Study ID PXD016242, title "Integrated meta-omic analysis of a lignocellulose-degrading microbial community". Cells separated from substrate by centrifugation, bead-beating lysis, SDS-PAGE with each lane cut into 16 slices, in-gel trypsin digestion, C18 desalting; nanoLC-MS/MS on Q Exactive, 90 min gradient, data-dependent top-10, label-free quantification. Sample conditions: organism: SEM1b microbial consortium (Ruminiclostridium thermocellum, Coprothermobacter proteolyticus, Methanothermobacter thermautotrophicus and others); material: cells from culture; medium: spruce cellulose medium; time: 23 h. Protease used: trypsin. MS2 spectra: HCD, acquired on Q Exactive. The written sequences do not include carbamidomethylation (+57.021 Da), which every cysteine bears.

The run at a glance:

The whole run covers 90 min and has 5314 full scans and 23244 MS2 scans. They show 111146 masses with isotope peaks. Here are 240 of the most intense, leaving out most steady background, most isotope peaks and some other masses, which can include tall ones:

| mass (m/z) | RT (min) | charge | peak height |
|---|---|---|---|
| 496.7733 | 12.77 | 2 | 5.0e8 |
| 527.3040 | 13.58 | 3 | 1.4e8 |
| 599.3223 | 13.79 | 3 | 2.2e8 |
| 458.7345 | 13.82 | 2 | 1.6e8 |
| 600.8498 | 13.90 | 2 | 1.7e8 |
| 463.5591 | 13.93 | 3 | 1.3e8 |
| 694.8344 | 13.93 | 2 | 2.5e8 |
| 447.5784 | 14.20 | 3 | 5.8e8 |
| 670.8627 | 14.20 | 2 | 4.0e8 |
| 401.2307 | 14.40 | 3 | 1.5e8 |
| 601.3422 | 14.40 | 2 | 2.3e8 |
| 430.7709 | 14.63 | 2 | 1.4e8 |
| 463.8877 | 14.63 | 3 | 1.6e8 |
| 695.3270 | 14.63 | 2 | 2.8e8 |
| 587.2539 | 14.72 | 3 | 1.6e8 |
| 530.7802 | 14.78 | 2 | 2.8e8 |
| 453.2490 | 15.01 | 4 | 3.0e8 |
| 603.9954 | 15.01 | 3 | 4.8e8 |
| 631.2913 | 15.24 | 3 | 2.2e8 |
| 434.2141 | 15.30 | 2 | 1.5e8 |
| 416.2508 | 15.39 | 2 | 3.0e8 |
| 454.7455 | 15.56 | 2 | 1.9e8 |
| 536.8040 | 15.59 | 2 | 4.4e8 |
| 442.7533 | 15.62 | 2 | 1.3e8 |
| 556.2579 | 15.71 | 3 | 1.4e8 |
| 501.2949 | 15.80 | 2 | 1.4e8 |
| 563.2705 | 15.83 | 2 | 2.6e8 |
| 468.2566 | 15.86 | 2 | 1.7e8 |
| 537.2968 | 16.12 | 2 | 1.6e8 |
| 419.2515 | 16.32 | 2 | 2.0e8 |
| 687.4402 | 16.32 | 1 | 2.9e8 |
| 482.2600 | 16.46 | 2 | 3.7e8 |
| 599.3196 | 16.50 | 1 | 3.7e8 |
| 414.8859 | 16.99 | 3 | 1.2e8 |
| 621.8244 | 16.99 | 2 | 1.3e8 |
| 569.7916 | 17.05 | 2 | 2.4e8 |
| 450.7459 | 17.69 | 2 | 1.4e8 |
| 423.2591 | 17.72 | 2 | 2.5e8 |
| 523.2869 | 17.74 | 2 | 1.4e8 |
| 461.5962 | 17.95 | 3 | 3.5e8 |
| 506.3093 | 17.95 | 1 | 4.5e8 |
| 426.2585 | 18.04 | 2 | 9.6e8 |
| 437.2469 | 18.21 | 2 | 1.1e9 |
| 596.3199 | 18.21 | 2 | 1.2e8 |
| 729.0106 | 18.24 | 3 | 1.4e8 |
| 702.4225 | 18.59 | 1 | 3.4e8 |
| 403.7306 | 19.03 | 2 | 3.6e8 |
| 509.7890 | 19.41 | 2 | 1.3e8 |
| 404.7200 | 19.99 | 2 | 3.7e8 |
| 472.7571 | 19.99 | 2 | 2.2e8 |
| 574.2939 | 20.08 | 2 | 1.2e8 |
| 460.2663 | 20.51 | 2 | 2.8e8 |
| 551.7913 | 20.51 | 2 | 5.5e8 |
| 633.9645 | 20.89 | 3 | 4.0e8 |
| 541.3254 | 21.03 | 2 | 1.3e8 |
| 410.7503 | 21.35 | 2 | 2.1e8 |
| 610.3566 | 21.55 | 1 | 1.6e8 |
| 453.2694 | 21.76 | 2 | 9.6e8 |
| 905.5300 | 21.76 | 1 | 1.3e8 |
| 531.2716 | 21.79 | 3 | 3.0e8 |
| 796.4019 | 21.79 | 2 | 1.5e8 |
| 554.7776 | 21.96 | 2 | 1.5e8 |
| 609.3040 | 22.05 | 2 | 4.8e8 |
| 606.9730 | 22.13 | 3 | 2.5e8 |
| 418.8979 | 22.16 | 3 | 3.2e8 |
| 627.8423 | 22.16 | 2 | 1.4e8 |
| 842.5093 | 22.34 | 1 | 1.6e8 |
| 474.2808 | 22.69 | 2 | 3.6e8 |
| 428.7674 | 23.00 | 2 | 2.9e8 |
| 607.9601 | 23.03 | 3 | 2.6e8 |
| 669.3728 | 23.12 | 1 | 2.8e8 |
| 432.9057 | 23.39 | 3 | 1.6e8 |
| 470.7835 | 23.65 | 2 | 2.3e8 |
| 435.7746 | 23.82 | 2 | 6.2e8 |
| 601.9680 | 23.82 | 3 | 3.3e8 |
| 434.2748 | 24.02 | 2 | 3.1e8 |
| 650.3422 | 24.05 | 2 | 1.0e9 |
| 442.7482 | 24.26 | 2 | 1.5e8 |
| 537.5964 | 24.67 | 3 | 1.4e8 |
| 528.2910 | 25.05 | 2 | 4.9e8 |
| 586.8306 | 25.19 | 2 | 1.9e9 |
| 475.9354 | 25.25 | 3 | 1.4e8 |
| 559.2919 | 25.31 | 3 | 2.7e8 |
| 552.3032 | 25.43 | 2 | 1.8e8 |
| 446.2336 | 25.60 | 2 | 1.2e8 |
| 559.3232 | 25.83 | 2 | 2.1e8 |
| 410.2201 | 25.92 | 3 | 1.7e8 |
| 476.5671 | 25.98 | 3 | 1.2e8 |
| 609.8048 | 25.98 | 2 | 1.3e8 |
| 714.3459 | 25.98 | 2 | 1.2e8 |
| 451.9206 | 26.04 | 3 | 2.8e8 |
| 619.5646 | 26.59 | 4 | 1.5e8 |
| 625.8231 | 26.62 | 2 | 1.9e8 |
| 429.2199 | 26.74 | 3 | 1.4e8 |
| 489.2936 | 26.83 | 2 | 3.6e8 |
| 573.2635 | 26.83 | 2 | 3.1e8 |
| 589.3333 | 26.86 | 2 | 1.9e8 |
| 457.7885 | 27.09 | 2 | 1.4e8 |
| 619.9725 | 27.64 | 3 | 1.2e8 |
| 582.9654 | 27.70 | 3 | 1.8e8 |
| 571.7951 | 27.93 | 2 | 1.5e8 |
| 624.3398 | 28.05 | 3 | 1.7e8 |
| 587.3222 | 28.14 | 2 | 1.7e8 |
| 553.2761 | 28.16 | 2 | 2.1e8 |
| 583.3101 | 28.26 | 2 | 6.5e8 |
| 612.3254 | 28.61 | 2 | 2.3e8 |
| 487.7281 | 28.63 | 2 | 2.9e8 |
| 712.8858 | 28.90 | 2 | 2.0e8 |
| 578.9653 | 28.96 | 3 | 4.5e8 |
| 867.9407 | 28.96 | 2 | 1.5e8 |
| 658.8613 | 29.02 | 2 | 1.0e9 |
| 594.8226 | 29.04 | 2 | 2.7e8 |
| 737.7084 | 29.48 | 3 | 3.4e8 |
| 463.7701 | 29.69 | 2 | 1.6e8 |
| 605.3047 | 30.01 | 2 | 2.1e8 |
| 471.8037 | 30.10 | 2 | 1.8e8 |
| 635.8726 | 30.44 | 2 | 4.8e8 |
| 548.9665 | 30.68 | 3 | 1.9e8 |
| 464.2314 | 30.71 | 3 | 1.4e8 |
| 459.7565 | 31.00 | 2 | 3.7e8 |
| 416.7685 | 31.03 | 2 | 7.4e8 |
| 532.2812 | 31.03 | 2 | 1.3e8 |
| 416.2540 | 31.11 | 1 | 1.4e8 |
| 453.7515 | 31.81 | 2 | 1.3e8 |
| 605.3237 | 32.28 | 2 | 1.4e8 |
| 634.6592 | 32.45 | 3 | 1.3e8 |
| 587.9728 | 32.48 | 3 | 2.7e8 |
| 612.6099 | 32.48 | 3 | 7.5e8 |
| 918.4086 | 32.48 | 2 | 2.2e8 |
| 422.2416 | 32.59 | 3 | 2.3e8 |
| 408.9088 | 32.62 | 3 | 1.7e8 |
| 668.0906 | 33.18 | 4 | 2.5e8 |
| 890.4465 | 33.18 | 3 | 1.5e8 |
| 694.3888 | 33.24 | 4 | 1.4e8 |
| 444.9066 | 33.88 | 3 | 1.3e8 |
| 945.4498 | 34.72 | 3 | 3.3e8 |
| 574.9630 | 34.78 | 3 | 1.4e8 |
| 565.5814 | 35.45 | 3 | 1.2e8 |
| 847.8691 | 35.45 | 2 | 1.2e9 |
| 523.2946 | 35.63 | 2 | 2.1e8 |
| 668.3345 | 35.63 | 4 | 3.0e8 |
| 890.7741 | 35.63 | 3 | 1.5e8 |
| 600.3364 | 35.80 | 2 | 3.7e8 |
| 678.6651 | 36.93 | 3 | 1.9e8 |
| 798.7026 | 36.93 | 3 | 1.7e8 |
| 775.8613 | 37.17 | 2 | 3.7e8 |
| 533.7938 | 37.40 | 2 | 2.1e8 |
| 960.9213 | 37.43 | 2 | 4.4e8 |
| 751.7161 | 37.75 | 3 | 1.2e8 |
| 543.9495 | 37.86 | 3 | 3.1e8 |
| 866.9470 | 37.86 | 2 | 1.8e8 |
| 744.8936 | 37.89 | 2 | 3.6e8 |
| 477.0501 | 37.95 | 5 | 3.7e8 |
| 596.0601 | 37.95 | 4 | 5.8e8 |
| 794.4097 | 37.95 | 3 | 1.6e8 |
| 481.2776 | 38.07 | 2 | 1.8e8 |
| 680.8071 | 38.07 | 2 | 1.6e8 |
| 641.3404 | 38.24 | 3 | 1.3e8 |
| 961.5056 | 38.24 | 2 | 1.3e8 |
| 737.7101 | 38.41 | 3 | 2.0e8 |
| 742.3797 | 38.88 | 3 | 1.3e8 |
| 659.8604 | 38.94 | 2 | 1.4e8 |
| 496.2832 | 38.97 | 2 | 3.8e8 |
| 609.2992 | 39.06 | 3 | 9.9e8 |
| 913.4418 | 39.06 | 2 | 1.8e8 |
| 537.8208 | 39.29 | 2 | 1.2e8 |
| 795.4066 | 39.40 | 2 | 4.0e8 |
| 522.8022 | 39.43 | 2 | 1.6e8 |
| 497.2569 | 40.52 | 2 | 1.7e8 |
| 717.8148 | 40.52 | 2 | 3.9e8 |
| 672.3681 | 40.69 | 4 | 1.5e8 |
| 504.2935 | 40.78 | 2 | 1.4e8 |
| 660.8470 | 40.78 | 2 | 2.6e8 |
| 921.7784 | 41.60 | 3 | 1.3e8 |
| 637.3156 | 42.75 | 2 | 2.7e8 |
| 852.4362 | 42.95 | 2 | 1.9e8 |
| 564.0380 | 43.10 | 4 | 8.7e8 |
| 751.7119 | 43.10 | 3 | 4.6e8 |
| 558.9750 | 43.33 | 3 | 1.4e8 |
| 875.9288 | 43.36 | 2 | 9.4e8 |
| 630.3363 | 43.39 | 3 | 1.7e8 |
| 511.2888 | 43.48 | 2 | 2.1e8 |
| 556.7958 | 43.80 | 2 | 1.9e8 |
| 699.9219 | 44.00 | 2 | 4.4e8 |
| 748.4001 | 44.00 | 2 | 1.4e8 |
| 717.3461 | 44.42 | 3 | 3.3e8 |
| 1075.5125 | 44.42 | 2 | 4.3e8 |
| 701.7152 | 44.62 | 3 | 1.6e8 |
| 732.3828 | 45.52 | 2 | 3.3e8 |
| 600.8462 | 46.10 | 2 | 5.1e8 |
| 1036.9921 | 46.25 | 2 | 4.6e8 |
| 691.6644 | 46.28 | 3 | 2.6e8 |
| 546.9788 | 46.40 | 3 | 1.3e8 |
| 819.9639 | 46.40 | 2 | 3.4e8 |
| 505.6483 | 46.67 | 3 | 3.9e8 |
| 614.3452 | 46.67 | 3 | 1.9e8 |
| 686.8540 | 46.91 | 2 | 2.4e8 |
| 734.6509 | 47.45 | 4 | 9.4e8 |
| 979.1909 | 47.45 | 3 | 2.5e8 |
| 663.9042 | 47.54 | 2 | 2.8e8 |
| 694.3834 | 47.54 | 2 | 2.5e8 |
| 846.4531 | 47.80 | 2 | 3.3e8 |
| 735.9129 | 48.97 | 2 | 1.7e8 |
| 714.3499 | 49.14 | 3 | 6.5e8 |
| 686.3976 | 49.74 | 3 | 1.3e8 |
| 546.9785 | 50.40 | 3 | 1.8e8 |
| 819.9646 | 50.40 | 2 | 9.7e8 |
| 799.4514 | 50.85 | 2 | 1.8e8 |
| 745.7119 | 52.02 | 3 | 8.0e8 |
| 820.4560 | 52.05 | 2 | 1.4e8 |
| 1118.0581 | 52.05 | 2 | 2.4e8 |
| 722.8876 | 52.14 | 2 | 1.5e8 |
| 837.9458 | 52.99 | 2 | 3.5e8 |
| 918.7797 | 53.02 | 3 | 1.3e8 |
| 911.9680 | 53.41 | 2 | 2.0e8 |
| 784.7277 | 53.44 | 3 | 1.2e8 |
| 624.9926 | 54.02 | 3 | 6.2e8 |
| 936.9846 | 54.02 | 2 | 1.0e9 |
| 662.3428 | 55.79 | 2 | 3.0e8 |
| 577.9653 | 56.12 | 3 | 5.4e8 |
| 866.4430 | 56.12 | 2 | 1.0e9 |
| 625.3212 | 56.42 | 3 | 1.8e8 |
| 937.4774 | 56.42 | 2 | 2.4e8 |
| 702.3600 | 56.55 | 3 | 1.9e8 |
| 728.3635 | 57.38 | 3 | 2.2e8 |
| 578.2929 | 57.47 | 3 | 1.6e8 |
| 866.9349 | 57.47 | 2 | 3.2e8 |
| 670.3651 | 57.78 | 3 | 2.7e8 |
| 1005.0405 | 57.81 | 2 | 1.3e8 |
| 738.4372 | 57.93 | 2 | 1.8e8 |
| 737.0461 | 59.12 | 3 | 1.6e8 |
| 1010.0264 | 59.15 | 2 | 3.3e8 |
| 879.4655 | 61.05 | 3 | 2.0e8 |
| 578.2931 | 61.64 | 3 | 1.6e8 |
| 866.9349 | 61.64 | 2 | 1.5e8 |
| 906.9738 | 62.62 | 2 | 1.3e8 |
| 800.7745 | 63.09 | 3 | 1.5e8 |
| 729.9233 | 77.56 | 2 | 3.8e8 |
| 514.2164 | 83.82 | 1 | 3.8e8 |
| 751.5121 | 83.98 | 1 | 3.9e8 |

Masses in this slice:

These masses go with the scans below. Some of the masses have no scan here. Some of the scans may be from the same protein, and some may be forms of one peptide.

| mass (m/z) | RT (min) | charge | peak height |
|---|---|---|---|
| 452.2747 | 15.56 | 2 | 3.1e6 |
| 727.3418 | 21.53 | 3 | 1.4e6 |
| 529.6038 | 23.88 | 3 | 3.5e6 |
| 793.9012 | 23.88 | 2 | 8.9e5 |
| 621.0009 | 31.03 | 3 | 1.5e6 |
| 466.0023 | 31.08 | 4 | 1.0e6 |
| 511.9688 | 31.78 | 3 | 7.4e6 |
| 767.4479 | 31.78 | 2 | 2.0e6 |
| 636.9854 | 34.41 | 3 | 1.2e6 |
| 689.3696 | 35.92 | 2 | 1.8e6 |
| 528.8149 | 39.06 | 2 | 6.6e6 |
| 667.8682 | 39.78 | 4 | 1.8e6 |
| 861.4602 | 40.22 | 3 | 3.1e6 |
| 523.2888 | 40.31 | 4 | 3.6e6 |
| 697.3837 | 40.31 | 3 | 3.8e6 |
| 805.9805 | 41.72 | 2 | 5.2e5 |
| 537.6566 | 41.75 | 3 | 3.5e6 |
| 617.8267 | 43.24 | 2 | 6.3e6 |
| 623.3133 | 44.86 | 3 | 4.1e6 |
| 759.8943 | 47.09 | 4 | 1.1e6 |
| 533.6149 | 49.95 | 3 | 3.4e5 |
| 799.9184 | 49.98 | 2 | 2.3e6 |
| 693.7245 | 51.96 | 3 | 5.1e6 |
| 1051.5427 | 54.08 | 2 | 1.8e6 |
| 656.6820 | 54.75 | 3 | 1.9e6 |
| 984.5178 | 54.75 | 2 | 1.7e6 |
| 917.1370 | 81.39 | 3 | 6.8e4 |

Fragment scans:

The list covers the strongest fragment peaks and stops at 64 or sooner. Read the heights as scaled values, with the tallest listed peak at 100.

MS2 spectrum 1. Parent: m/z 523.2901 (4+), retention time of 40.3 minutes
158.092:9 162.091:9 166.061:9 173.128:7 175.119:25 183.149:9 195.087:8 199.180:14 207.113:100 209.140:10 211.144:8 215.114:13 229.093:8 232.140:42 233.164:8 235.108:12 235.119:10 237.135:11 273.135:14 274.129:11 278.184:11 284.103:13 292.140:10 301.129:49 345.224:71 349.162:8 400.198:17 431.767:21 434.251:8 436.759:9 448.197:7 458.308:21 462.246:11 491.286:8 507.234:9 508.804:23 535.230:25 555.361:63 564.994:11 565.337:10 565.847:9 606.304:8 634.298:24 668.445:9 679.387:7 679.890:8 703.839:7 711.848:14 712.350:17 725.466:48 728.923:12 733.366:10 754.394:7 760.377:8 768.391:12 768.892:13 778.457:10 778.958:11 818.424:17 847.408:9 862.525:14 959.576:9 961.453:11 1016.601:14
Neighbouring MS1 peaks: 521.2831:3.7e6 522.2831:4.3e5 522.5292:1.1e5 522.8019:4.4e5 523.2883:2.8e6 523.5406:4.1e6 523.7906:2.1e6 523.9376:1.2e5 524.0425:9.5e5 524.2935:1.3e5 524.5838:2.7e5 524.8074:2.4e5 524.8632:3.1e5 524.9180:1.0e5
Peak annotations: y(1) (175.119); y(2) (232.140); y(3) (345.224); y(4) (458.308); y(5) (555.361); y(5)²⁺ (278.184); y(6) (668.445); y(7) (725.466); y(8) (862.525); y(8)²⁺ (431.767); y(9) (959.576); y(10) (1016.601); y(10)²⁺ (508.804); y(13)²⁺ (679.387); y(14)²⁺ (728.923); y(15)²⁺ (778.457); y(16)³⁺ (564.994); b(2) (235.108); b(4) (535.230); b(5) (634.298); b(6) (733.366); b(7) (847.408); b(8) (961.453); b(13)²⁺ (711.848); b(14)²⁺ (768.391); y(1)-NH3 (158.092); y(2)-NH3 (215.114); a(2) (207.113); a(4) (507.234); a(5) (606.304); internal LP-CO (183.149); internal HG (195.087); internal HV-CO (209.140); internal LP (211.144); internal NN (229.093); internal PH (235.119); internal HV (237.135); internal YH-CO (273.135); internal GPH (292.140); internal YH (301.129); internal GPHG (349.162); internal YHV (400.198); internal FYH (448.197); y(13)²⁺ isotope (679.890); b(13)²⁺ isotope (712.350); b(14)²⁺ isotope (768.892); y(15)²⁺ isotope (778.958)
Assignment: SFYHVVNNLGPHGLPLIGR
Conf.: 99%

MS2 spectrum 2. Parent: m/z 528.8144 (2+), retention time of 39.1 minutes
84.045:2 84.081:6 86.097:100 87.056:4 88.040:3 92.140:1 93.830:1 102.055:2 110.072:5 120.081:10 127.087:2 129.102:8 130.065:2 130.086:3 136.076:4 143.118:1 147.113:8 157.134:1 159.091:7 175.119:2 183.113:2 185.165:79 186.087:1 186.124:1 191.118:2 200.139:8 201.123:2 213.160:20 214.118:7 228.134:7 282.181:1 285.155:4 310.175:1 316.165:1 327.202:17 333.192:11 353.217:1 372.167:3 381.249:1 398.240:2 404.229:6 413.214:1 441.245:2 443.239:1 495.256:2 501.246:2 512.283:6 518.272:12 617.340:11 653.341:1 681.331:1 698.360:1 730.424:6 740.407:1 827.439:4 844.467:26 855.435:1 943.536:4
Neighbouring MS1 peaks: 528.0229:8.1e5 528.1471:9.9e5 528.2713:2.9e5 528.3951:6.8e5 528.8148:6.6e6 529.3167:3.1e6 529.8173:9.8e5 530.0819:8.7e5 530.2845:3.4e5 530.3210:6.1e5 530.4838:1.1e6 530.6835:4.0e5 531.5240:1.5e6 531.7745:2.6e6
Peak annotations: y(1) (147.113); y(2) (333.192); y(3) (404.229); y(4) (518.272); y(5) (617.340); y(6) (730.424); y(7) (844.467); y(8) (943.536); b(2) (213.160); b(3) (327.202); y(1)-H2O (129.102); y(1)-NH3 (130.086); y(2)-NH3 (316.165); y(4)-NH3 (501.246); y(7)-NH3 (827.439); b(3)-NH3 (310.175); a(2) (185.165); internal NA (186.087); internal VN-CO (186.124); internal NL-CO (200.139); internal VN (214.118); internal NL (228.134); internal VNA (285.155); internal NAW (372.167); internal LVNA (398.240); internal NLVN (441.245); Imm-K-NH3 (84.081); Imm-L/I (86.097); Imm-N (87.056); Imm-W (159.091)
Assignment: LVNLVNAWK
Conf.: 99%

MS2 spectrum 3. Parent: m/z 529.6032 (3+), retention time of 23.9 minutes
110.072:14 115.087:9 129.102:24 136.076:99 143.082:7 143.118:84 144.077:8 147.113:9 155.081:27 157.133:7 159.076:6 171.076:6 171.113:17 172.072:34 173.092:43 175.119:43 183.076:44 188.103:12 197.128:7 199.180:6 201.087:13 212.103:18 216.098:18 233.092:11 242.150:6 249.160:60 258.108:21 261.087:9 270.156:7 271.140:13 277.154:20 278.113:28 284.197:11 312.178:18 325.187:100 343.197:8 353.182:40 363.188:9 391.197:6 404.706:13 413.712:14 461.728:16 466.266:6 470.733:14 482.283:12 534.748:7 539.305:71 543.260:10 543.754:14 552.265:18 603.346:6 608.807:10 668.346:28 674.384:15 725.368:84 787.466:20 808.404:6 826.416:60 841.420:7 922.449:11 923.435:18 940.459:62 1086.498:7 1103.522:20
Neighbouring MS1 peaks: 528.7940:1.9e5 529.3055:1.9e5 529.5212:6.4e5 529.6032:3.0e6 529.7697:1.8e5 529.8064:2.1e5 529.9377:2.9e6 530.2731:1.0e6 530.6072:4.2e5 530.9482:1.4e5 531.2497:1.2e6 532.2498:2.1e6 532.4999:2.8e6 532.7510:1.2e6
Peak annotations: y(1) (175.119); y(2) (312.178); y(4) (482.283); y(5) (539.305); y(5)²⁺ (270.156); y(6) (668.346); y(7) (725.368); y(7)²⁺ (363.188); y(8) (826.416); y(8)²⁺ (413.712); y(9) (940.459); y(9)²⁺ (470.733); y(10) (1103.522); y(10)²⁺ (552.265); y(11)²⁺ (608.807); b(2) (201.087); b(3) (258.108); y(8)-H2O (808.404); y(8)-H2O²⁺ (404.706); y(9)-H2O (922.449); y(9)-NH3 (923.435); y(9)-H2O²⁺ (461.728); y(10)-NH3 (1086.498); y(10)-H2O²⁺ (543.260); y(10)-NH3²⁺ (543.754); b(2)-H2O (183.076); b(4)-H2O (353.182); b(5)-H2O (466.266); a(2) (173.092); internal GI-CO (143.118); internal TG (159.076); internal GI (171.113); internal NT-CO (188.103); internal NT (216.098); internal AGI (242.150); internal LY-CO (249.160); internal LY (277.154); internal YN (278.113); internal GIL (284.197); internal LYN (391.197); Imm-H (110.072); Imm-Y (136.076)
Assignment: EAGILYNTGEGGLHR
Conf.: 99%

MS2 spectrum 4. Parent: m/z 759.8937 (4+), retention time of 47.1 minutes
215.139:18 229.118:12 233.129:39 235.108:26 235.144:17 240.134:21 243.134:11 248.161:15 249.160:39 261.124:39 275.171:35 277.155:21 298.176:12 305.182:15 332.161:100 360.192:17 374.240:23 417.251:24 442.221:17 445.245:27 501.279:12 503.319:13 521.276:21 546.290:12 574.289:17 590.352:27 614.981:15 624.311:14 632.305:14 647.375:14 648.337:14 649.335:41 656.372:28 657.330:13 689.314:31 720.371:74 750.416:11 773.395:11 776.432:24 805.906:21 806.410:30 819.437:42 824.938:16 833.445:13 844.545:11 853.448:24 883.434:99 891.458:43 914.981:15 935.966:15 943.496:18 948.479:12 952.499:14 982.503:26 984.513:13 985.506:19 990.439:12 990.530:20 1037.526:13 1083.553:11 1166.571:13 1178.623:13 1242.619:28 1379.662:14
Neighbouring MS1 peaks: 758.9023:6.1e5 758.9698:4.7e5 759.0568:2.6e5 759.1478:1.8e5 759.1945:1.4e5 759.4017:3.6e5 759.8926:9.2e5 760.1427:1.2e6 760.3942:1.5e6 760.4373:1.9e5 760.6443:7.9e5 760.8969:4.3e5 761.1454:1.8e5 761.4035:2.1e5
Peak annotations: y(3) (275.171); y(4) (374.240); y(5) (521.276); y(6) (649.335); y(7) (720.371); y(8) (883.434); y(8)²⁺ (442.221); y(9) (982.503); y(11) (1242.619); b(15)²⁺ (833.445); y(6)-NH3 (632.305); y(7)-CH4SO (656.372); y(8)-CH4SO (819.437); y(11)-CH4SO (1178.623); b(15)-NH3²⁺ (824.938); internal APA (240.134); internal PAY (332.161); internal PYV (360.192); internal PAYI (445.245); internal PAYIE (574.289); internal PAYIED (689.314)
Assignment: IAPAYIEDVSDIHKLEPYVYAQM[Oxidation]VAGK
Conf.: 90%

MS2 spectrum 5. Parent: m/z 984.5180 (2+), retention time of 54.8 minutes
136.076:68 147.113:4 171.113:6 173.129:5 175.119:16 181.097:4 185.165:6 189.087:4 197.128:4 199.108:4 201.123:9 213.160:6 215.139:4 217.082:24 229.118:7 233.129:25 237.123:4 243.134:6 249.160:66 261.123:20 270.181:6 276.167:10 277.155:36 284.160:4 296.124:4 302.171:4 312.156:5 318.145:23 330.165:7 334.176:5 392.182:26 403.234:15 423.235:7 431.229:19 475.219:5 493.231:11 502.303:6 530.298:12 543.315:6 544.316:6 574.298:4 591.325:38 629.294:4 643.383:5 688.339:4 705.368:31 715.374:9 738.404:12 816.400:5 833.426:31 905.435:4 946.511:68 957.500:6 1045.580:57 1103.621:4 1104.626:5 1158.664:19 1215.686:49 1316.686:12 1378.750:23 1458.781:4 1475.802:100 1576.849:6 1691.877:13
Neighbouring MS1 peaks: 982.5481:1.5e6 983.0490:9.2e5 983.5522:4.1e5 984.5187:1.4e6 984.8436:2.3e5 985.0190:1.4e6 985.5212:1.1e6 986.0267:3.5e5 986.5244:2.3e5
Peak annotations: y(1) (175.119); y(2) (276.167); y(3) (423.235); y(5) (591.325); y(6) (705.368); y(7) (833.426); y(8) (946.511); y(9) (1045.580); y(10) (1158.664); y(11) (1215.686); y(12) (1378.750); y(13) (1475.802); y(13)²⁺ (738.404); y(14) (1576.849); y(15) (1691.877); b(2) (277.155); b(3) (392.182); b(4) (493.231); y(5)-NH3 (574.298); y(6)-NH3 (688.339); y(7)-NH3 (816.400); y(13)-NH3 (1458.781); b(4)-H2O (475.219); b(8)-H2O (905.435); a(2) (249.160); internal GL (171.113); internal TP-H2O (181.097); internal LV-CO (185.165); internal DT-CO (189.087); internal TP (199.108); internal LD-CO (201.123); internal LV (213.160); internal DT (217.082); internal LD (229.118); internal PY-CO (233.129); internal PY (261.123); internal GLV (270.181); internal LDT-H2O (312.156); internal PYG (318.145); internal LDT (330.165); internal YGL (334.176); internal PYGL (431.229); internal PYGLV (530.298); internal PYGLVL (643.383); Imm-Y (136.076)
Assignment: YLDTPYGLVLQNPAFTR
Conf.: 99%

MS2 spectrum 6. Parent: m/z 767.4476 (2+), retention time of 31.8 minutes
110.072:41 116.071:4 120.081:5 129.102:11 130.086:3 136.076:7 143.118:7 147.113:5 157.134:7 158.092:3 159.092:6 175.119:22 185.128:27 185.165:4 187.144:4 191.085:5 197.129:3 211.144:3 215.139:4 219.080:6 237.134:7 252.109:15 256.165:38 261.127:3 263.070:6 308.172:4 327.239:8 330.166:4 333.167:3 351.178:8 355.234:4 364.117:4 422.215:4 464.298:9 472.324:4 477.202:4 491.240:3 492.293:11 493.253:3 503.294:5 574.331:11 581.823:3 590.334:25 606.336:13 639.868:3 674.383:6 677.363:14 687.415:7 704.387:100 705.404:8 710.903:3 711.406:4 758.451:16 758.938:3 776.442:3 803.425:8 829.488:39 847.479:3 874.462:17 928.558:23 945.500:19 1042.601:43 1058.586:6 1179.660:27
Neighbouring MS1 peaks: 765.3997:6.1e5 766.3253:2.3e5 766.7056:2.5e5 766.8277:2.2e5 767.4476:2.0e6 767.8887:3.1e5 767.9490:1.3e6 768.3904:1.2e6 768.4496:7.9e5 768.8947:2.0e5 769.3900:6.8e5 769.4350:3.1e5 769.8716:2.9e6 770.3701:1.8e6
Peak annotations: y(1) (175.119); y(5) (503.294); y(6) (574.331); y(7) (687.415); y(8) (758.451); y(9) (829.488); y(10) (928.558); y(11) (1042.601); y(12) (1179.660); y(12)²⁺ (590.334); y(13)²⁺ (639.868); y(15)²⁺ (710.903); b(2) (185.128); b(3) (256.165); b(4) (355.234); b(5) (492.293); b(6) (606.336); b(7) (705.404); b(8) (776.442); b(9) (847.479); y(1)-NH3 (158.092); y(12)-NH3²⁺ (581.823); a(2) (157.134); a(4) (327.239); a(5) (464.298); prec-NH3²⁺ (758.938); internal VH (237.134); internal HN (252.109); internal AVH (308.172); internal VHN (351.178); internal AVHN (422.215); Imm-H (110.072); y(15)²⁺ isotope (711.406)
Assignment: IAAVHNVAAIASGIAR
Conf.: 99%

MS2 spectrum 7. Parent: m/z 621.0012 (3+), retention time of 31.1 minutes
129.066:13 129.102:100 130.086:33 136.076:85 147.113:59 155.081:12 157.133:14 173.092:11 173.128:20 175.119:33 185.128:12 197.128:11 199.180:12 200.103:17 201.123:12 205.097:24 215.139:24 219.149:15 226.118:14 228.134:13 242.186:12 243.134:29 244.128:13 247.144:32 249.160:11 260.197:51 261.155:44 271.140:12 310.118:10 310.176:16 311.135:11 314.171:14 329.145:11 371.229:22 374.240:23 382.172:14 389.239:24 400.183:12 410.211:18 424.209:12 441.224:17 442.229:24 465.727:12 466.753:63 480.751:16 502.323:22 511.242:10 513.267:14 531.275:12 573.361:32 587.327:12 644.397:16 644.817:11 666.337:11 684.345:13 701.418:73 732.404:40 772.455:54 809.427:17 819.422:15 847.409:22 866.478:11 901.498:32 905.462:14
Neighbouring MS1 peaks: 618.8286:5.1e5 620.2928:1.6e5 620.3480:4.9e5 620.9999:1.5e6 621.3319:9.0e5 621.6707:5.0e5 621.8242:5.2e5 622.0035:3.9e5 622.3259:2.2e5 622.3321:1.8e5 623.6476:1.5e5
Peak annotations: y(1) (147.113); y(2) (260.197); y(3) (389.239); y(4) (502.323); y(5) (573.361); y(6) (644.397); y(7) (701.418); y(8) (772.455); y(9) (901.498); b(2) (205.097); b(4) (441.224); b(6) (684.345); b(7) (847.409); b(7)²⁺ (424.209); b(8)²⁺ (480.751); b(12)²⁺ (644.817); y(1)-H2O (129.102); y(1)-NH3 (130.086); y(2)-H2O (242.186); y(3)-H2O (371.229); b(6)-H2O (666.337); internal AG (129.066); internal AI-CO (157.133); internal AI (185.128); internal AGA (200.103); internal LE-CO (215.139); internal LE (243.134); internal KD (244.128); internal AGAA (271.140); internal LEA (314.171); internal EAGA (329.145); Imm-Y (136.076)
Assignment: FGVHKDYLEAGAAIEIK
Conf.: 99%

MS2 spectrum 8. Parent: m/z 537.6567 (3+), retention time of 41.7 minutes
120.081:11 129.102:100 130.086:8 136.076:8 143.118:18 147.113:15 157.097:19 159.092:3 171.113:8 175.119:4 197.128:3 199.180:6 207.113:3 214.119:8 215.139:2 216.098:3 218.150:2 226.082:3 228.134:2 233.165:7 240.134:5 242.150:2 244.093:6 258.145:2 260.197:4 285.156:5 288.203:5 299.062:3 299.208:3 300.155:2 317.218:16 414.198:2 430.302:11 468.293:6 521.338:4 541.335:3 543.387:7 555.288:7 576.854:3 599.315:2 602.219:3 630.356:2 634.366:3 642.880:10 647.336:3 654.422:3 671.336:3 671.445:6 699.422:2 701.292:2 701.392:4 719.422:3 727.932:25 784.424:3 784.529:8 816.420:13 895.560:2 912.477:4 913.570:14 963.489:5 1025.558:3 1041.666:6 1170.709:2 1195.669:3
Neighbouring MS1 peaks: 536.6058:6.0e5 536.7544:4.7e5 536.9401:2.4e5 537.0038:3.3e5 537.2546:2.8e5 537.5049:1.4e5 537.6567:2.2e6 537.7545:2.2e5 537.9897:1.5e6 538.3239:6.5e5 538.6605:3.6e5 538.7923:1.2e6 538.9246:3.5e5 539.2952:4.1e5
Peak annotations: y(1) (147.113); y(2) (260.197); y(3) (317.218); y(4) (430.302); y(5) (543.387); y(6) (671.445); y(7) (784.529); y(8) (913.570); y(9) (1041.666); y(9)²⁺ (521.338); y(10) (1170.709); y(11)²⁺ (642.880); y(12)²⁺ (699.422); y(13)²⁺ (727.932); b(2) (157.097); b(3) (214.119); y(1)-NH3 (130.086); y(3)-H2O (299.208); y(6)-NH3 (654.422); y(8)-H2O (895.560); y(10)-H2O²⁺ (576.854); y(11)-NH3²⁺ (634.366); y(13)-NH3²⁺ (719.422); a(2) (129.102); internal GL-CO (143.118); internal GL (171.113); internal NE-CO (216.098); internal NE-H2O (226.082); internal LN (228.134); internal EK-H2O (240.134); internal LQ (242.150); internal NE (244.093); internal EK (258.145); internal GLN (285.156); internal GLNE (414.198)
Assignment: GVGLNEKELQILGIK
Conf.: 99%

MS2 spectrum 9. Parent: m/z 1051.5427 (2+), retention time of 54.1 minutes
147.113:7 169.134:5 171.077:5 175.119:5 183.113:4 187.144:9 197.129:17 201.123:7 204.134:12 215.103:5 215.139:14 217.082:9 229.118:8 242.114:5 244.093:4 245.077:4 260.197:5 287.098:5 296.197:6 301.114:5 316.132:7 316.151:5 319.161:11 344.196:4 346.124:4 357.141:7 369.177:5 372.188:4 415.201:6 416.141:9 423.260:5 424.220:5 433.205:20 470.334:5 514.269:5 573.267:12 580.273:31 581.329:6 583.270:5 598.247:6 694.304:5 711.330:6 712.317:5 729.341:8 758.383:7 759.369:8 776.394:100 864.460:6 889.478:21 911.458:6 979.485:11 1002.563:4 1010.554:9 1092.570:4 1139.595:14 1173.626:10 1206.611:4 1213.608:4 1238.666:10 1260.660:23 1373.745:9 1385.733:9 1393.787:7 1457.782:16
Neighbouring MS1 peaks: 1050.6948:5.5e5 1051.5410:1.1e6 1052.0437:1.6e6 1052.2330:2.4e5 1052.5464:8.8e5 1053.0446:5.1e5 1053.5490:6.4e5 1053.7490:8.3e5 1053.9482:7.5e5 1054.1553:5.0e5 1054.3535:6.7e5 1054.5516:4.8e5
Peak annotations: y(1) (147.113); y(2) (204.134); y(3) (319.161); y(4) (433.205); y(5) (580.273); y(7) (776.394); y(8) (889.478); y(9) (1002.563); y(11) (1173.626); y(12) (1260.660); y(13) (1373.745); b(2) (215.139); b(7) (729.341); b(12) (1213.608); y(7)-H2O (758.383); y(7)-NH3 (759.369); b(2)-H2O (197.129); b(3)-H2O (296.197); b(6)-NH3 (583.270); b(7)-H2O (711.330); b(7)-NH3 (712.317); a(2) (187.144); internal TV-H2O (183.113); internal TV (201.123); internal VD (215.103); internal NE (244.093); internal DGN (287.098); internal GNE (301.114); internal TVD (316.151); internal PVF (344.196); internal ISGN (372.188); internal DGNE (416.141); internal PVFND (573.267)
Assignment: ITVDGNEISGNILPVFNDGK
Conf.: 99%

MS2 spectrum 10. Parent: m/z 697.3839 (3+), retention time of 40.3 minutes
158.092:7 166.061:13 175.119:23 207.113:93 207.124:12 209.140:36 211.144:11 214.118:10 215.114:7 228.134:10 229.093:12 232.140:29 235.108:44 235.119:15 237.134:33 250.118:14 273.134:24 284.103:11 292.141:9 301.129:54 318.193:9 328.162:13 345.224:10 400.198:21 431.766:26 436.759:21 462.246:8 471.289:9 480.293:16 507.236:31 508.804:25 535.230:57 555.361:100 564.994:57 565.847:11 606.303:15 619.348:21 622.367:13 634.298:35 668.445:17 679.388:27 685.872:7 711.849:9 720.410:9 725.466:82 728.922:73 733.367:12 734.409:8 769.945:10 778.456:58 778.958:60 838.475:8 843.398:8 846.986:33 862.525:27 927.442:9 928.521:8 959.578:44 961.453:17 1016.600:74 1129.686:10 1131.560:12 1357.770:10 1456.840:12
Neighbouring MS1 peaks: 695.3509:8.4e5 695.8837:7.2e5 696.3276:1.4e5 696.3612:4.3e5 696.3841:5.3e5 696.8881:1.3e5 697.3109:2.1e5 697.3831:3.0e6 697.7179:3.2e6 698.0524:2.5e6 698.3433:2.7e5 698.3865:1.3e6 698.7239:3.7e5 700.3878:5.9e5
Same neutral mass as scan 1, at another charge and at about the same time. The peaks in common include scan 1's y(8)²⁺, y(9), y(10), y(10)²⁺, y(13)²⁺, y(14)²⁺, y(15)²⁺ and y(16)³⁺.
Peak annotations: y(1) (175.119); y(2) (232.140); y(3) (345.224); y(5) (555.361); y(6) (668.445); y(7) (725.466); y(8) (862.525); y(8)²⁺ (431.766); y(9) (959.578); y(9)²⁺ (480.293); y(10) (1016.600); y(10)²⁺ (508.804); y(11) (1129.686); y(12)²⁺ (622.367); y(13) (1357.770); y(13)²⁺ (679.388); y(14) (1456.840); y(14)²⁺ (728.922); y(15)²⁺ (778.456); y(16)²⁺ (846.986); y(16)³⁺ (564.994); y(17)²⁺ (928.521); y(17)³⁺ (619.348); b(2) (235.108); b(4) (535.230); b(5) (634.298); b(6) (733.367); b(8) (961.453); b(10) (1131.560); b(13)²⁺ (711.849); y(1)-NH3 (158.092); y(2)-NH3 (215.114); y(14)-NH3²⁺ (720.410); y(15)-NH3²⁺ (769.945); y(16)-NH3²⁺ (838.475); a(2) (207.113); a(4) (507.236); a(5) (606.303); internal PH-CO (207.124); internal HV-CO (209.140); internal LP (211.144); internal VN (214.118); internal NL (228.134); internal NN (229.093); internal PH (235.119); internal HV (237.134); internal YH-CO (273.134); internal GPH (292.141); internal YH (301.129); internal VNN (328.162); internal YHV (400.198); y(15)²⁺ isotope (778.958)
Assignment: SFYHVVNNLGPHGLPLIGR
Conf.: 99%

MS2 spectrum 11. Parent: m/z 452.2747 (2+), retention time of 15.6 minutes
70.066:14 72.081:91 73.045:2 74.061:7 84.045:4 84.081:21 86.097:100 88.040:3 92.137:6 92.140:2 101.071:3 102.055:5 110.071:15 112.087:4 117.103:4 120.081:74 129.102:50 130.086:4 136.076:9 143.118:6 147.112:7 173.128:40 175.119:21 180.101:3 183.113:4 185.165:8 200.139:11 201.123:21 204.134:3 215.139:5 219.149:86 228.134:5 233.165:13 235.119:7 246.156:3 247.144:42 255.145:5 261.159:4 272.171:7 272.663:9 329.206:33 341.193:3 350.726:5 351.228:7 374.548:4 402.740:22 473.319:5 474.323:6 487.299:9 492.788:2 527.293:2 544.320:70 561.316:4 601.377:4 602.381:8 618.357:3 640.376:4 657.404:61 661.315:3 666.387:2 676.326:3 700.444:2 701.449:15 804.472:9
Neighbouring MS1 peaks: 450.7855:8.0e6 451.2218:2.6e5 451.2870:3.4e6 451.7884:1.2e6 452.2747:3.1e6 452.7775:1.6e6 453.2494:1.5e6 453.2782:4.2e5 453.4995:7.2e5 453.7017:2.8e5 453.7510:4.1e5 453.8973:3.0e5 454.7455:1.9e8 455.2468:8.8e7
Peak annotations: y(1) (175.119); y(2) (272.171); y(4) (487.299); y(5) (544.320); y(5)²⁺ (272.663); y(6) (657.404); y(6)²⁺ (329.206); y(7) (804.472); y(7)²⁺ (402.740); b(2) (247.144); y(2)-NH3 (255.145); y(5)-NH3 (527.293); y(6)-NH3 (640.376); a(2) (219.149); internal FL-CO (233.165); internal FL (261.159); Imm-P (70.066); Imm-V (72.081); Imm-K-NH3 (84.081); Imm-L/I (86.097); Imm-R-NH3 (112.087); Imm-F (120.081)
Assignment: VFLGSKPR
Conf.: 99%

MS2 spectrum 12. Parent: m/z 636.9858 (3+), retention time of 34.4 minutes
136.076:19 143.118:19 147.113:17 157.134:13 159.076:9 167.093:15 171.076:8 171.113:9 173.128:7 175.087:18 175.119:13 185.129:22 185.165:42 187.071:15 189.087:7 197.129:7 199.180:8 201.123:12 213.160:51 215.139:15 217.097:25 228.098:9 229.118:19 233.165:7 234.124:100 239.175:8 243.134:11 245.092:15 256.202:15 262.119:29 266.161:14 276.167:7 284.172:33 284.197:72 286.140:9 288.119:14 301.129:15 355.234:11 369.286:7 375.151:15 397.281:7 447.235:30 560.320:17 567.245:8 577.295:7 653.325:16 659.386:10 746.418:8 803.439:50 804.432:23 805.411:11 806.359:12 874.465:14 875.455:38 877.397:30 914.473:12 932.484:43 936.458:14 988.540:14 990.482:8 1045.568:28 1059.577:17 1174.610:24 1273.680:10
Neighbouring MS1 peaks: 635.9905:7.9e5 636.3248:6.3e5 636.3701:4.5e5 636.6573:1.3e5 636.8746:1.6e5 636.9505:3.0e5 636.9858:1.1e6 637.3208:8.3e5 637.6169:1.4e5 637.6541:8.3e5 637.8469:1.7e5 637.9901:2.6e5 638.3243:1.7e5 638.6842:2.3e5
Peak annotations: y(1) (147.113); y(2) (284.172); y(3) (447.235); y(4) (560.320); y(5) (659.386); y(6) (746.418); y(7) (803.439); y(8) (932.484); y(9) (1045.568); y(10) (1174.610); y(11) (1273.680); b(2) (262.119); y(2)-H2O (266.161); y(8)-H2O (914.473); b(2)-NH3 (245.092); a(2) (234.124); internal GEV (286.140); internal TGE (288.119); internal STGE (375.151); Imm-Y (136.076)
Assignment: NFSTGEVEIEGSVIYHK
Conf.: 99%

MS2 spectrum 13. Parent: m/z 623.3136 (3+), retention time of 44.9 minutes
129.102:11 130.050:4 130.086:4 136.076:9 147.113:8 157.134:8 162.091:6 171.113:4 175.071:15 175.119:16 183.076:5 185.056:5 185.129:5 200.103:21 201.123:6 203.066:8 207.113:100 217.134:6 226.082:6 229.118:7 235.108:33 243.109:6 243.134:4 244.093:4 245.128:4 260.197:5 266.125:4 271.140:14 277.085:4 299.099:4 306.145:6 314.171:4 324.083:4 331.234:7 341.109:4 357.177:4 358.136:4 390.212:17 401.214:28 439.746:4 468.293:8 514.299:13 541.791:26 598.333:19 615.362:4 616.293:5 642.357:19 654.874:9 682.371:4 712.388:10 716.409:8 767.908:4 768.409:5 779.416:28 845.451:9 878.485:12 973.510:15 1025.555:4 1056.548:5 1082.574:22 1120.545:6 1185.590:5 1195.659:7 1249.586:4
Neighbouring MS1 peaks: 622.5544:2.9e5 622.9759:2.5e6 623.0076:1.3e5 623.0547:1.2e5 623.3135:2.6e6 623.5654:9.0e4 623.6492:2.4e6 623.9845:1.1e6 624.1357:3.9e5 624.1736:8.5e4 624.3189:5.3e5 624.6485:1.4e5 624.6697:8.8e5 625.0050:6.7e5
Peak annotations: y(1) (175.119); y(3) (401.214); y(4) (514.299); y(5) (642.357); y(6) (779.416); y(6)²⁺ (390.212); y(7) (878.485); y(7)²⁺ (439.746); y(8) (1025.555); y(9) (1082.574); y(9)²⁺ (541.791); y(10) (1195.659); y(10)²⁺ (598.333); y(11)²⁺ (654.874); y(12)²⁺ (712.388); b(2) (203.066); y(13)-NH3²⁺ (767.908); b(2)-H2O (185.056); b(3)-H2O (299.099); a(2) (175.071); internal LG (171.113); internal DL-CO (201.123); internal DL (229.118); internal NQ (243.109); internal QD (244.093); internal HQ (266.125); internal QDL (357.177); internal NQD (358.136); y(13)-NH3²⁺ isotope (768.409)
Assignment: DSNQDLLGFVHQIPER
Conf.: 99%

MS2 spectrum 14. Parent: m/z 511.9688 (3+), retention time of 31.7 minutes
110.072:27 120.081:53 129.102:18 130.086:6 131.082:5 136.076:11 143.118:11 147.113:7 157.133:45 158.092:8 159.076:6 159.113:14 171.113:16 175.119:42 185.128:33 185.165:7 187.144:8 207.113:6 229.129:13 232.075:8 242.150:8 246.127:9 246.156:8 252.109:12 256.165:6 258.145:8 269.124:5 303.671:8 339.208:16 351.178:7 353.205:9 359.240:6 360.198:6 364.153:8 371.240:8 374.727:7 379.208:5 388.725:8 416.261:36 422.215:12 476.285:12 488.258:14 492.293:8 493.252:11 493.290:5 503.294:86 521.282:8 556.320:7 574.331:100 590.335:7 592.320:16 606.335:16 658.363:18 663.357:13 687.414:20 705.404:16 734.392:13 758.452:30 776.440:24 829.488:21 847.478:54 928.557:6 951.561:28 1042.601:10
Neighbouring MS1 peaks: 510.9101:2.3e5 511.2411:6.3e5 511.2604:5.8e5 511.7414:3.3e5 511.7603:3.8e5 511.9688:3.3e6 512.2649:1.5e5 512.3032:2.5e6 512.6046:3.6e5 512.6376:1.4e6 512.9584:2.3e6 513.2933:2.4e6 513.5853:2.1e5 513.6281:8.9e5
The same neutral mass as scan 6, in a different charge state and at about the same time. Shared peaks include that scan's y(5), y(6), y(7), y(8), y(9), y(10), y(11) and y(12)²⁺.
Peak annotations: y(1) (175.119); y(2) (246.156); y(3) (359.240); y(4) (416.261); y(5) (503.294); y(6) (574.331); y(7) (687.414); y(8) (758.452); y(9) (829.488); y(10) (928.557); y(11) (1042.601); y(12)²⁺ (590.335); b(2) (185.128); b(3) (256.165); b(5) (492.293); b(6) (606.335); b(6)²⁺ (303.671); b(7) (705.404); b(7)²⁺ (353.205); b(8) (776.440); b(8)²⁺ (388.725); b(9) (847.478); y(1)-NH3 (158.092); y(2)-NH3 (229.129); y(6)-H2O (556.320); a(2) (157.133); internal AS-CO (131.082); internal AV-CO (143.118); internal AS (159.076); internal AV (171.113); internal AAV (242.150); internal HN (252.109); internal SGI (258.145); internal VHN (351.178); internal AAVH (379.208); internal AVHN (422.215); Imm-H (110.072)
Assignment: IAAVHNVAAIASGIAR
Conf.: 99%

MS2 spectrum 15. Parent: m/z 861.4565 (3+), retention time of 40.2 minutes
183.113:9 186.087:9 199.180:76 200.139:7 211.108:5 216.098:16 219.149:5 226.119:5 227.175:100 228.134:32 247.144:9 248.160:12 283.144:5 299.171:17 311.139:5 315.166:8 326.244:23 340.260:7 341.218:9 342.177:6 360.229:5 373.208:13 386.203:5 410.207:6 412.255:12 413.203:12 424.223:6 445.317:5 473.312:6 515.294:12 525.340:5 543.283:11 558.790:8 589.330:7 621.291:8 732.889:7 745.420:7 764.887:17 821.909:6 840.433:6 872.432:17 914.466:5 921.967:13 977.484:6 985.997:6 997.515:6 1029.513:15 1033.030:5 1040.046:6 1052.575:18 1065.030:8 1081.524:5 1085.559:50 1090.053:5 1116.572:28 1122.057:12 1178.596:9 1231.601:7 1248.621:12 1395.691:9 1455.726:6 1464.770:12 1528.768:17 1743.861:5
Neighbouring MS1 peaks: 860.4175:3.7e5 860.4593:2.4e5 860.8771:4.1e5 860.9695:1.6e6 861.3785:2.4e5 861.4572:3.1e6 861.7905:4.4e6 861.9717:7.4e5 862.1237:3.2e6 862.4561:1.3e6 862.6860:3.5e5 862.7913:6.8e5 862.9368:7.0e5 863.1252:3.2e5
Peak annotations: y(2) (248.160); y(5) (621.291); y(9) (1116.572); y(9)²⁺ (558.790); y(10) (1231.601); y(13) (1528.768); y(13)²⁺ (764.887); y(14)²⁺ (821.909); y(15) (1743.861); y(15)²⁺ (872.432); y(16)²⁺ (921.967); y(17)²⁺ (985.997); y(18)²⁺ (1029.513); y(19)²⁺ (1065.030); y(20)²⁺ (1122.057); y(21)²⁺ (1178.596); b(2) (227.175); b(3) (340.260); b(5) (525.340); y(9)-CH4SO (1052.575); y(13)-CH4SO (1464.770); y(13)-CH4SO²⁺ (732.889); y(15)-CH4SO²⁺ (840.433); y(17)-NH3²⁺ (977.484); y(18)-CH4SO²⁺ (997.515); y(19)-CH4SO²⁺ (1033.030); y(20)-CH4SO²⁺ (1090.053); a(2) (199.180); internal NA (186.087); internal LN-CO (200.139); internal SQ (216.098); internal LN (228.134); internal LNA (299.171); internal SQV (315.166); internal LLN (341.218); internal LNAS (386.203); internal LLNA (412.255); internal PSID (413.203)
Assignment: ILLNASQVTNPSIDPLREPM[Oxidation]ETK
Conf.: 99%

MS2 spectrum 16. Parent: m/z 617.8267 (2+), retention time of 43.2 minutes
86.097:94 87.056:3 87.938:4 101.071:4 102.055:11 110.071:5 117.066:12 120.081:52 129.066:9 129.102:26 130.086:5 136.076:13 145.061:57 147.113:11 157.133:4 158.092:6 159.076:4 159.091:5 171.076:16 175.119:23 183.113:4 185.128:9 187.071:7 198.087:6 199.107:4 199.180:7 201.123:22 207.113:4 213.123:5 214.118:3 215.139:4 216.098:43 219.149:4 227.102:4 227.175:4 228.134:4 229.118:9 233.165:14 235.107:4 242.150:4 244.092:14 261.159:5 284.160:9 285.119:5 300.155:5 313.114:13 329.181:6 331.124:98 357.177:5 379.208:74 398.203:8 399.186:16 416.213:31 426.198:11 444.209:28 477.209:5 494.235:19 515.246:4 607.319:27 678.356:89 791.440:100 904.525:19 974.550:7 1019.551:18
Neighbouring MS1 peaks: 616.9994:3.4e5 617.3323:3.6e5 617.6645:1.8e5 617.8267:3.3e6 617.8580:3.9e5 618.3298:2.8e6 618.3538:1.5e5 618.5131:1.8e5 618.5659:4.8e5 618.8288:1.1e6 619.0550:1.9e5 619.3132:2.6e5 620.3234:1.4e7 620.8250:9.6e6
Peak annotations: y(1) (175.119); y(3) (379.208); y(4) (494.235); y(5) (607.319); y(6) (678.356); y(7) (791.440); y(8) (904.525); y(9) (1019.551); b(2) (145.061); b(3) (216.098); b(4) (331.124); b(5) (444.209); y(1)-NH3 (158.092); y(4)-NH3 (477.209); b(3)-H2O (198.087); b(4)-H2O (313.114); b(5)-H2O (426.198); a(2) (117.066); a(5) (416.213); internal GA-CO (101.071); internal GA (129.066); internal IA-CO (157.133); internal AD-CO (159.076); internal IA (185.128); internal AD (187.071); internal II-CO (199.180); internal DI-CO (201.123); internal II (227.175); internal DI (229.118); internal GAD (244.092); internal ADI (300.155); internal GADI (357.177); Imm-L/I (86.097); Imm-F (120.081)
Assignment: SGADIIAIDGFR
Conf.: 99%

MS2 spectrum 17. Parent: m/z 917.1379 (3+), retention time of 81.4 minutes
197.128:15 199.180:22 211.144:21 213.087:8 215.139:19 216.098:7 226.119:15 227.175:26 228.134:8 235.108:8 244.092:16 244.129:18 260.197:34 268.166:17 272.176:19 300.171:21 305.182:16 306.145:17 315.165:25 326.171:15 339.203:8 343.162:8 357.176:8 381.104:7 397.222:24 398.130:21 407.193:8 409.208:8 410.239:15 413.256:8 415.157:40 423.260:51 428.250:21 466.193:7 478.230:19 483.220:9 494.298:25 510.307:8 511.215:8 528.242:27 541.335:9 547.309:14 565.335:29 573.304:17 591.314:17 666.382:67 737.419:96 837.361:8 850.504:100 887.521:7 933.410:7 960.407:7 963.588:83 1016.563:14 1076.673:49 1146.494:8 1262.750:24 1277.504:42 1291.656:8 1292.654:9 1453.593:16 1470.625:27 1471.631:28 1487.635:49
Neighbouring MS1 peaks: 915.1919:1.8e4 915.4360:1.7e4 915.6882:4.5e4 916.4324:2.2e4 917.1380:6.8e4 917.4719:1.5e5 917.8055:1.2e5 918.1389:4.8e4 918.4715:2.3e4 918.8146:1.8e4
Peak annotations: y(2) (260.197); y(3) (423.260); y(4) (494.298); y(5) (565.335); y(6) (666.382); y(7) (737.419); y(8) (850.504); y(9) (963.588); y(10) (1076.673); y(11) (1262.750); b(4) (415.157); b(5) (528.242); b(9) (933.410); b(12) (1277.504); b(14) (1487.635); b(4)-NH3 (398.130); b(5)-NH3 (511.215); b(14)-NH3 (1470.625); internal LI-CO (199.180); internal PL (211.144); internal DP (213.087); internal NE-CO (216.098); internal ATA-H2O (226.119); internal LI (227.175); internal AY (235.108); internal NE (244.092); internal ATA (244.129); internal LW-CO (272.176); internal LW (300.171); internal AAY (306.145); internal ATAA (315.165); internal DPL (326.171); internal NEI (357.176); internal PLW (397.222); internal TAAY (407.193); internal LWL (413.256); internal PLWL (510.307); b(14)-NH3 isotope (1471.631)
Assignment: GNNEIGSNFNDDPLWLILATAAYIK
Conf.: 99%

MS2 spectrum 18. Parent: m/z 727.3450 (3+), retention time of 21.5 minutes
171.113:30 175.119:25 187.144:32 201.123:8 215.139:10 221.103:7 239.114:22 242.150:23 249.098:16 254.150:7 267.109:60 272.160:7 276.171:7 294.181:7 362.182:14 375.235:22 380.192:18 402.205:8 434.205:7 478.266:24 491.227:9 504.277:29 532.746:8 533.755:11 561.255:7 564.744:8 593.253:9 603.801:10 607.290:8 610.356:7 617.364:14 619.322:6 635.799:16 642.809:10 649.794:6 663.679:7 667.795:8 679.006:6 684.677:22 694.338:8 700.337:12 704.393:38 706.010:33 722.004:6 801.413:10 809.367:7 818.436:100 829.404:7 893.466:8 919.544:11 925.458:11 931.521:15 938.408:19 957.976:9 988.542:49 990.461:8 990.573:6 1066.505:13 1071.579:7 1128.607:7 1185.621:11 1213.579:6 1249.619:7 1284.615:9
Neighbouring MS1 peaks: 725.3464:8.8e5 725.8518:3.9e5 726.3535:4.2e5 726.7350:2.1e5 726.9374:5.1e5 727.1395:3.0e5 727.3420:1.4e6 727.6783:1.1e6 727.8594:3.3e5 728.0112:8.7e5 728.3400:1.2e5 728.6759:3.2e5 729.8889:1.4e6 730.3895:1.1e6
Peak annotations: y(1) (175.119); y(3) (375.235); y(4) (504.277); y(5) (617.364); y(6) (704.393); y(7) (818.436); y(8) (931.521); y(9) (988.542); y(12) (1249.619); b(2) (267.109); b(3) (380.192); y(7)-NH3 (801.413); y(10)-CH4SO (1071.579); y(11)-CH4SO (1128.607); y(12)-CH4SO (1185.621); b(2)-H2O (249.098); b(3)-H2O (362.182); b(5)-H2O (619.322); b(17)-NH3²⁺ (938.408); a(2) (239.114); prec-CH4SO³⁺ (706.010); internal GI (171.113); internal SI (201.123)
Assignment: HEIKEMM[Dioxidation]GGM[Oxidation]GINSIESLR
Conf.: 50%
Other possibilities: HEIKEM[Dioxidation]MGGM[Oxidation]GINSIESLR 35%; HEIKEM[Oxidation]M[Dioxidation]GGMGINSIESLR 5%
The doubt is over which residue is modified.

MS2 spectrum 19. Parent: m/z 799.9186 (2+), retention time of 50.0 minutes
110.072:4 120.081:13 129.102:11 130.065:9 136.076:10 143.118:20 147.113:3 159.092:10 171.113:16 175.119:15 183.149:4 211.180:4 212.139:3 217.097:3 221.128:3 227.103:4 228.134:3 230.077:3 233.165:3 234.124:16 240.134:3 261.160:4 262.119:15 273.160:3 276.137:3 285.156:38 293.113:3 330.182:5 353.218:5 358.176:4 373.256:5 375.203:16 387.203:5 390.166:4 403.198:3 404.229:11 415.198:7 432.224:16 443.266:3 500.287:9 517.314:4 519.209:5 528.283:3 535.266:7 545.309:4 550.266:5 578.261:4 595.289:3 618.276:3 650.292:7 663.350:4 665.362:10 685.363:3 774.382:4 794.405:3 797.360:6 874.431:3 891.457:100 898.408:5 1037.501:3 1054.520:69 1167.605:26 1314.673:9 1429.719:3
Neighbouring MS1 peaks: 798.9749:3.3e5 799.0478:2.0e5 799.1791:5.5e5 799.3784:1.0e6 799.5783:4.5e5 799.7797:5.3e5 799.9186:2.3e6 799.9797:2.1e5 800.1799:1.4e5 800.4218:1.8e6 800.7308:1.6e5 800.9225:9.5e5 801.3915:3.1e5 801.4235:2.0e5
Peak annotations: y(1) (175.119); y(3) (373.256); y(5) (665.362); y(6) (794.405); y(7) (891.457); y(8) (1054.520); y(9) (1167.605); y(10) (1314.673); b(2) (171.113); b(3) (285.156); b(4) (432.224); b(5) (545.309); y(7)-NH3 (874.431); y(8)-NH3 (1037.501); b(4)-NH3 (415.198); b(5)-NH3 (528.283); a(2) (143.118); a(4) (404.229); a(5) (517.314); internal PE (227.103); internal IN (228.134); internal FL-CO (233.165); internal NF-CO (234.124); internal FL (261.160); internal NF (262.119); internal EY (293.113); internal INF (375.203); internal YPE (390.166); internal PEYE (519.209); internal PEYEV (618.276); Imm-F (120.081); Imm-Y (136.076)
Assignment: GINFLYPEYEVVR
Conf.: 99%

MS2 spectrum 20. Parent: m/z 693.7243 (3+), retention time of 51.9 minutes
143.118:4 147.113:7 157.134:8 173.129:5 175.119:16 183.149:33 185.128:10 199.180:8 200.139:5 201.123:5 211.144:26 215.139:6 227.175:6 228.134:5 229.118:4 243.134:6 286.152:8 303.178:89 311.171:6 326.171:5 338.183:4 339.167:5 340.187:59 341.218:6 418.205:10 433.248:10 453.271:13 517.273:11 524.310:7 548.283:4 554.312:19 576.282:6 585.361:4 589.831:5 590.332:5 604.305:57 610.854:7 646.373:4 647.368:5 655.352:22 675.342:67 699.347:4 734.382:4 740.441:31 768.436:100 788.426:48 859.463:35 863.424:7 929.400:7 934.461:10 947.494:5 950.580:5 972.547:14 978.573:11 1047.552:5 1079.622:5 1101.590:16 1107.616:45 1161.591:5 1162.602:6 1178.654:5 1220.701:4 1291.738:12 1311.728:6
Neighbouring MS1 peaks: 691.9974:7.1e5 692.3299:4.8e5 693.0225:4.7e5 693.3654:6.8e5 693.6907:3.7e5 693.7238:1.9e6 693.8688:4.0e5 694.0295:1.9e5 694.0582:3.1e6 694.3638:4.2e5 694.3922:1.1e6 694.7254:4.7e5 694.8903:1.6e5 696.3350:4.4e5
Peak annotations: y(1) (175.119); y(2) (303.178); y(3) (418.205); y(4) (517.273); y(5) (604.305); y(6) (675.342); y(7) (788.426); y(8) (859.463); y(9) (972.547); y(10) (1101.590); y(12) (1311.728); b(6) (655.352); b(7) (768.436); b(8)²⁺ (433.248); b(9) (978.573); b(10) (1107.616); b(10)²⁺ (554.312); b(11) (1220.701); b(11)²⁺ (610.854); b(12) (1291.738); b(12)²⁺ (646.373); y(2)-NH3 (286.152); y(12)-H2O²⁺ (647.368); a(7) (740.441); a(9) (950.580); a(10) (1079.622); internal LA-CO (157.134); internal IP-CO (183.149); internal LA (185.128); internal IP (211.144); internal IE-CO (215.139); internal IE (243.134); internal PIE (340.187); internal IPIE (453.271); internal PIELA (524.310)
Assignment: IRDNVGIPIELALASVDQR
Conf.: 99%

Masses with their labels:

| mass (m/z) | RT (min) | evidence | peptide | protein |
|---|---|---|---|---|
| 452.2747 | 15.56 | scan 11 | VFLGSKPR | glutamate synthase (NADPH) (A3DBW0) |
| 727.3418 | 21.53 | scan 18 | HEIKEMM[Dioxidation]GGM[Oxidation]GINSIESLR (site uncertain) | glutamate synthase (NADPH) (A3DBW0) |
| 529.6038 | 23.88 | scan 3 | EAGILYNTGEGGLHR | glutamate synthase (NADPH) (A3DBW0) |
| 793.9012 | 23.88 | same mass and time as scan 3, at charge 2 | EAGILYNTGEGGLHR | glutamate synthase (NADPH) (A3DBW0) |
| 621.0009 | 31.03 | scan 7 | FGVHKDYLEAGAAIEIK | glutamate synthase (NADPH) (A3DBW0) |
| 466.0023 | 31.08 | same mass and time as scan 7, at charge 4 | FGVHKDYLEAGAAIEIK | glutamate synthase (NADPH) (A3DBW0) |
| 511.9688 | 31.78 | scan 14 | IAAVHNVAAIASGIAR | glutamate synthase (NADPH) (A3DBW0) |
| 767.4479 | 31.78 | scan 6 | IAAVHNVAAIASGIAR | glutamate synthase (NADPH) (A3DBW0) |
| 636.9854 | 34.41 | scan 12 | NFSTGEVEIEGSVIYHK | Glycosyltransferase 36 (A3DC35) |
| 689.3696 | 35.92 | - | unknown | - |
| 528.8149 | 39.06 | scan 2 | LVNLVNAWK | glutamate synthase (NADPH) (A3DBW0) |
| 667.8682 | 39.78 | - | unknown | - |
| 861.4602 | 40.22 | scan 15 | ILLNASQVTNPSIDPLREPM[Oxidation]ETK | glutamate synthase (NADPH) (A3DBW0) |
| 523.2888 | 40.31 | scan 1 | SFYHVVNNLGPHGLPLIGR | Glycosyltransferase 36 (A3DC35) |
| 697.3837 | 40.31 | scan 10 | SFYHVVNNLGPHGLPLIGR | Glycosyltransferase 36 (A3DC35) |
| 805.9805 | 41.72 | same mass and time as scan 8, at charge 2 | GVGLNEKELQILGIK | glutamate synthase (NADPH) (A3DBW0) |
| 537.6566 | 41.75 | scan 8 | GVGLNEKELQILGIK | glutamate synthase (NADPH) (A3DBW0) |
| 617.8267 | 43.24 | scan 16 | SGADIIAIDGFR | glutamate synthase (NADPH) (A3DBW0) |
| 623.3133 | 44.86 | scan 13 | DSNQDLLGFVHQIPER | Glycosyltransferase 36 (A3DC35) |
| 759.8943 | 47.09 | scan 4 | IAPAYIEDVSDIHKLEPYVYAQM[Oxidation]VAGK | Glycosyltransferase 36 (A3DC35) |
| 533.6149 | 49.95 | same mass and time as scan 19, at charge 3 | GINFLYPEYEVVR | glutamate synthase (NADPH) (A3DBW0) |
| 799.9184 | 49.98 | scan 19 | GINFLYPEYEVVR | glutamate synthase (NADPH) (A3DBW0) |
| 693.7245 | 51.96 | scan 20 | IRDNVGIPIELALASVDQR | glutamate synthase (NADPH) (A3DBW0) |
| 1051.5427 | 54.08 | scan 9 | ITVDGNEISGNILPVFNDGK | Glycosyltransferase 36 (A3DC35) |
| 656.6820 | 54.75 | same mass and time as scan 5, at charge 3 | YLDTPYGLVLQNPAFTR | Glycosyltransferase 36 (A3DC35) |
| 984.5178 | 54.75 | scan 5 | YLDTPYGLVLQNPAFTR | Glycosyltransferase 36 (A3DC35) |
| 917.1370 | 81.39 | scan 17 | GNNEIGSNFNDDPLWLILATAAYIK | Glycosyltransferase 36 (A3DC35) |

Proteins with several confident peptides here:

- Scans 1, 4, 5, 9, 10, 12, 13 and 17: 7 peptides of Glycosyltransferase 36 (Cthe_0275, A3DC35, Acetivibrio thermocellus). These scans cover residues 167-183, 361-376, 405-429, 460-478, 613-629, 678-704 and 783-802 of its 811 residues.
- Scans 2, 3, 6, 7, 8, 11, 14, 15, 16, 18, 19 and 20: 11 peptides of glutamate synthase (NADPH) (Cthe_0198, A3DBW0, Acetivibrio thermocellus). These scans cover residues 2-14, 115-145, 193-207, 225-241, 311-338, 348-366, 448-475 and 483-497 of its 501 residues.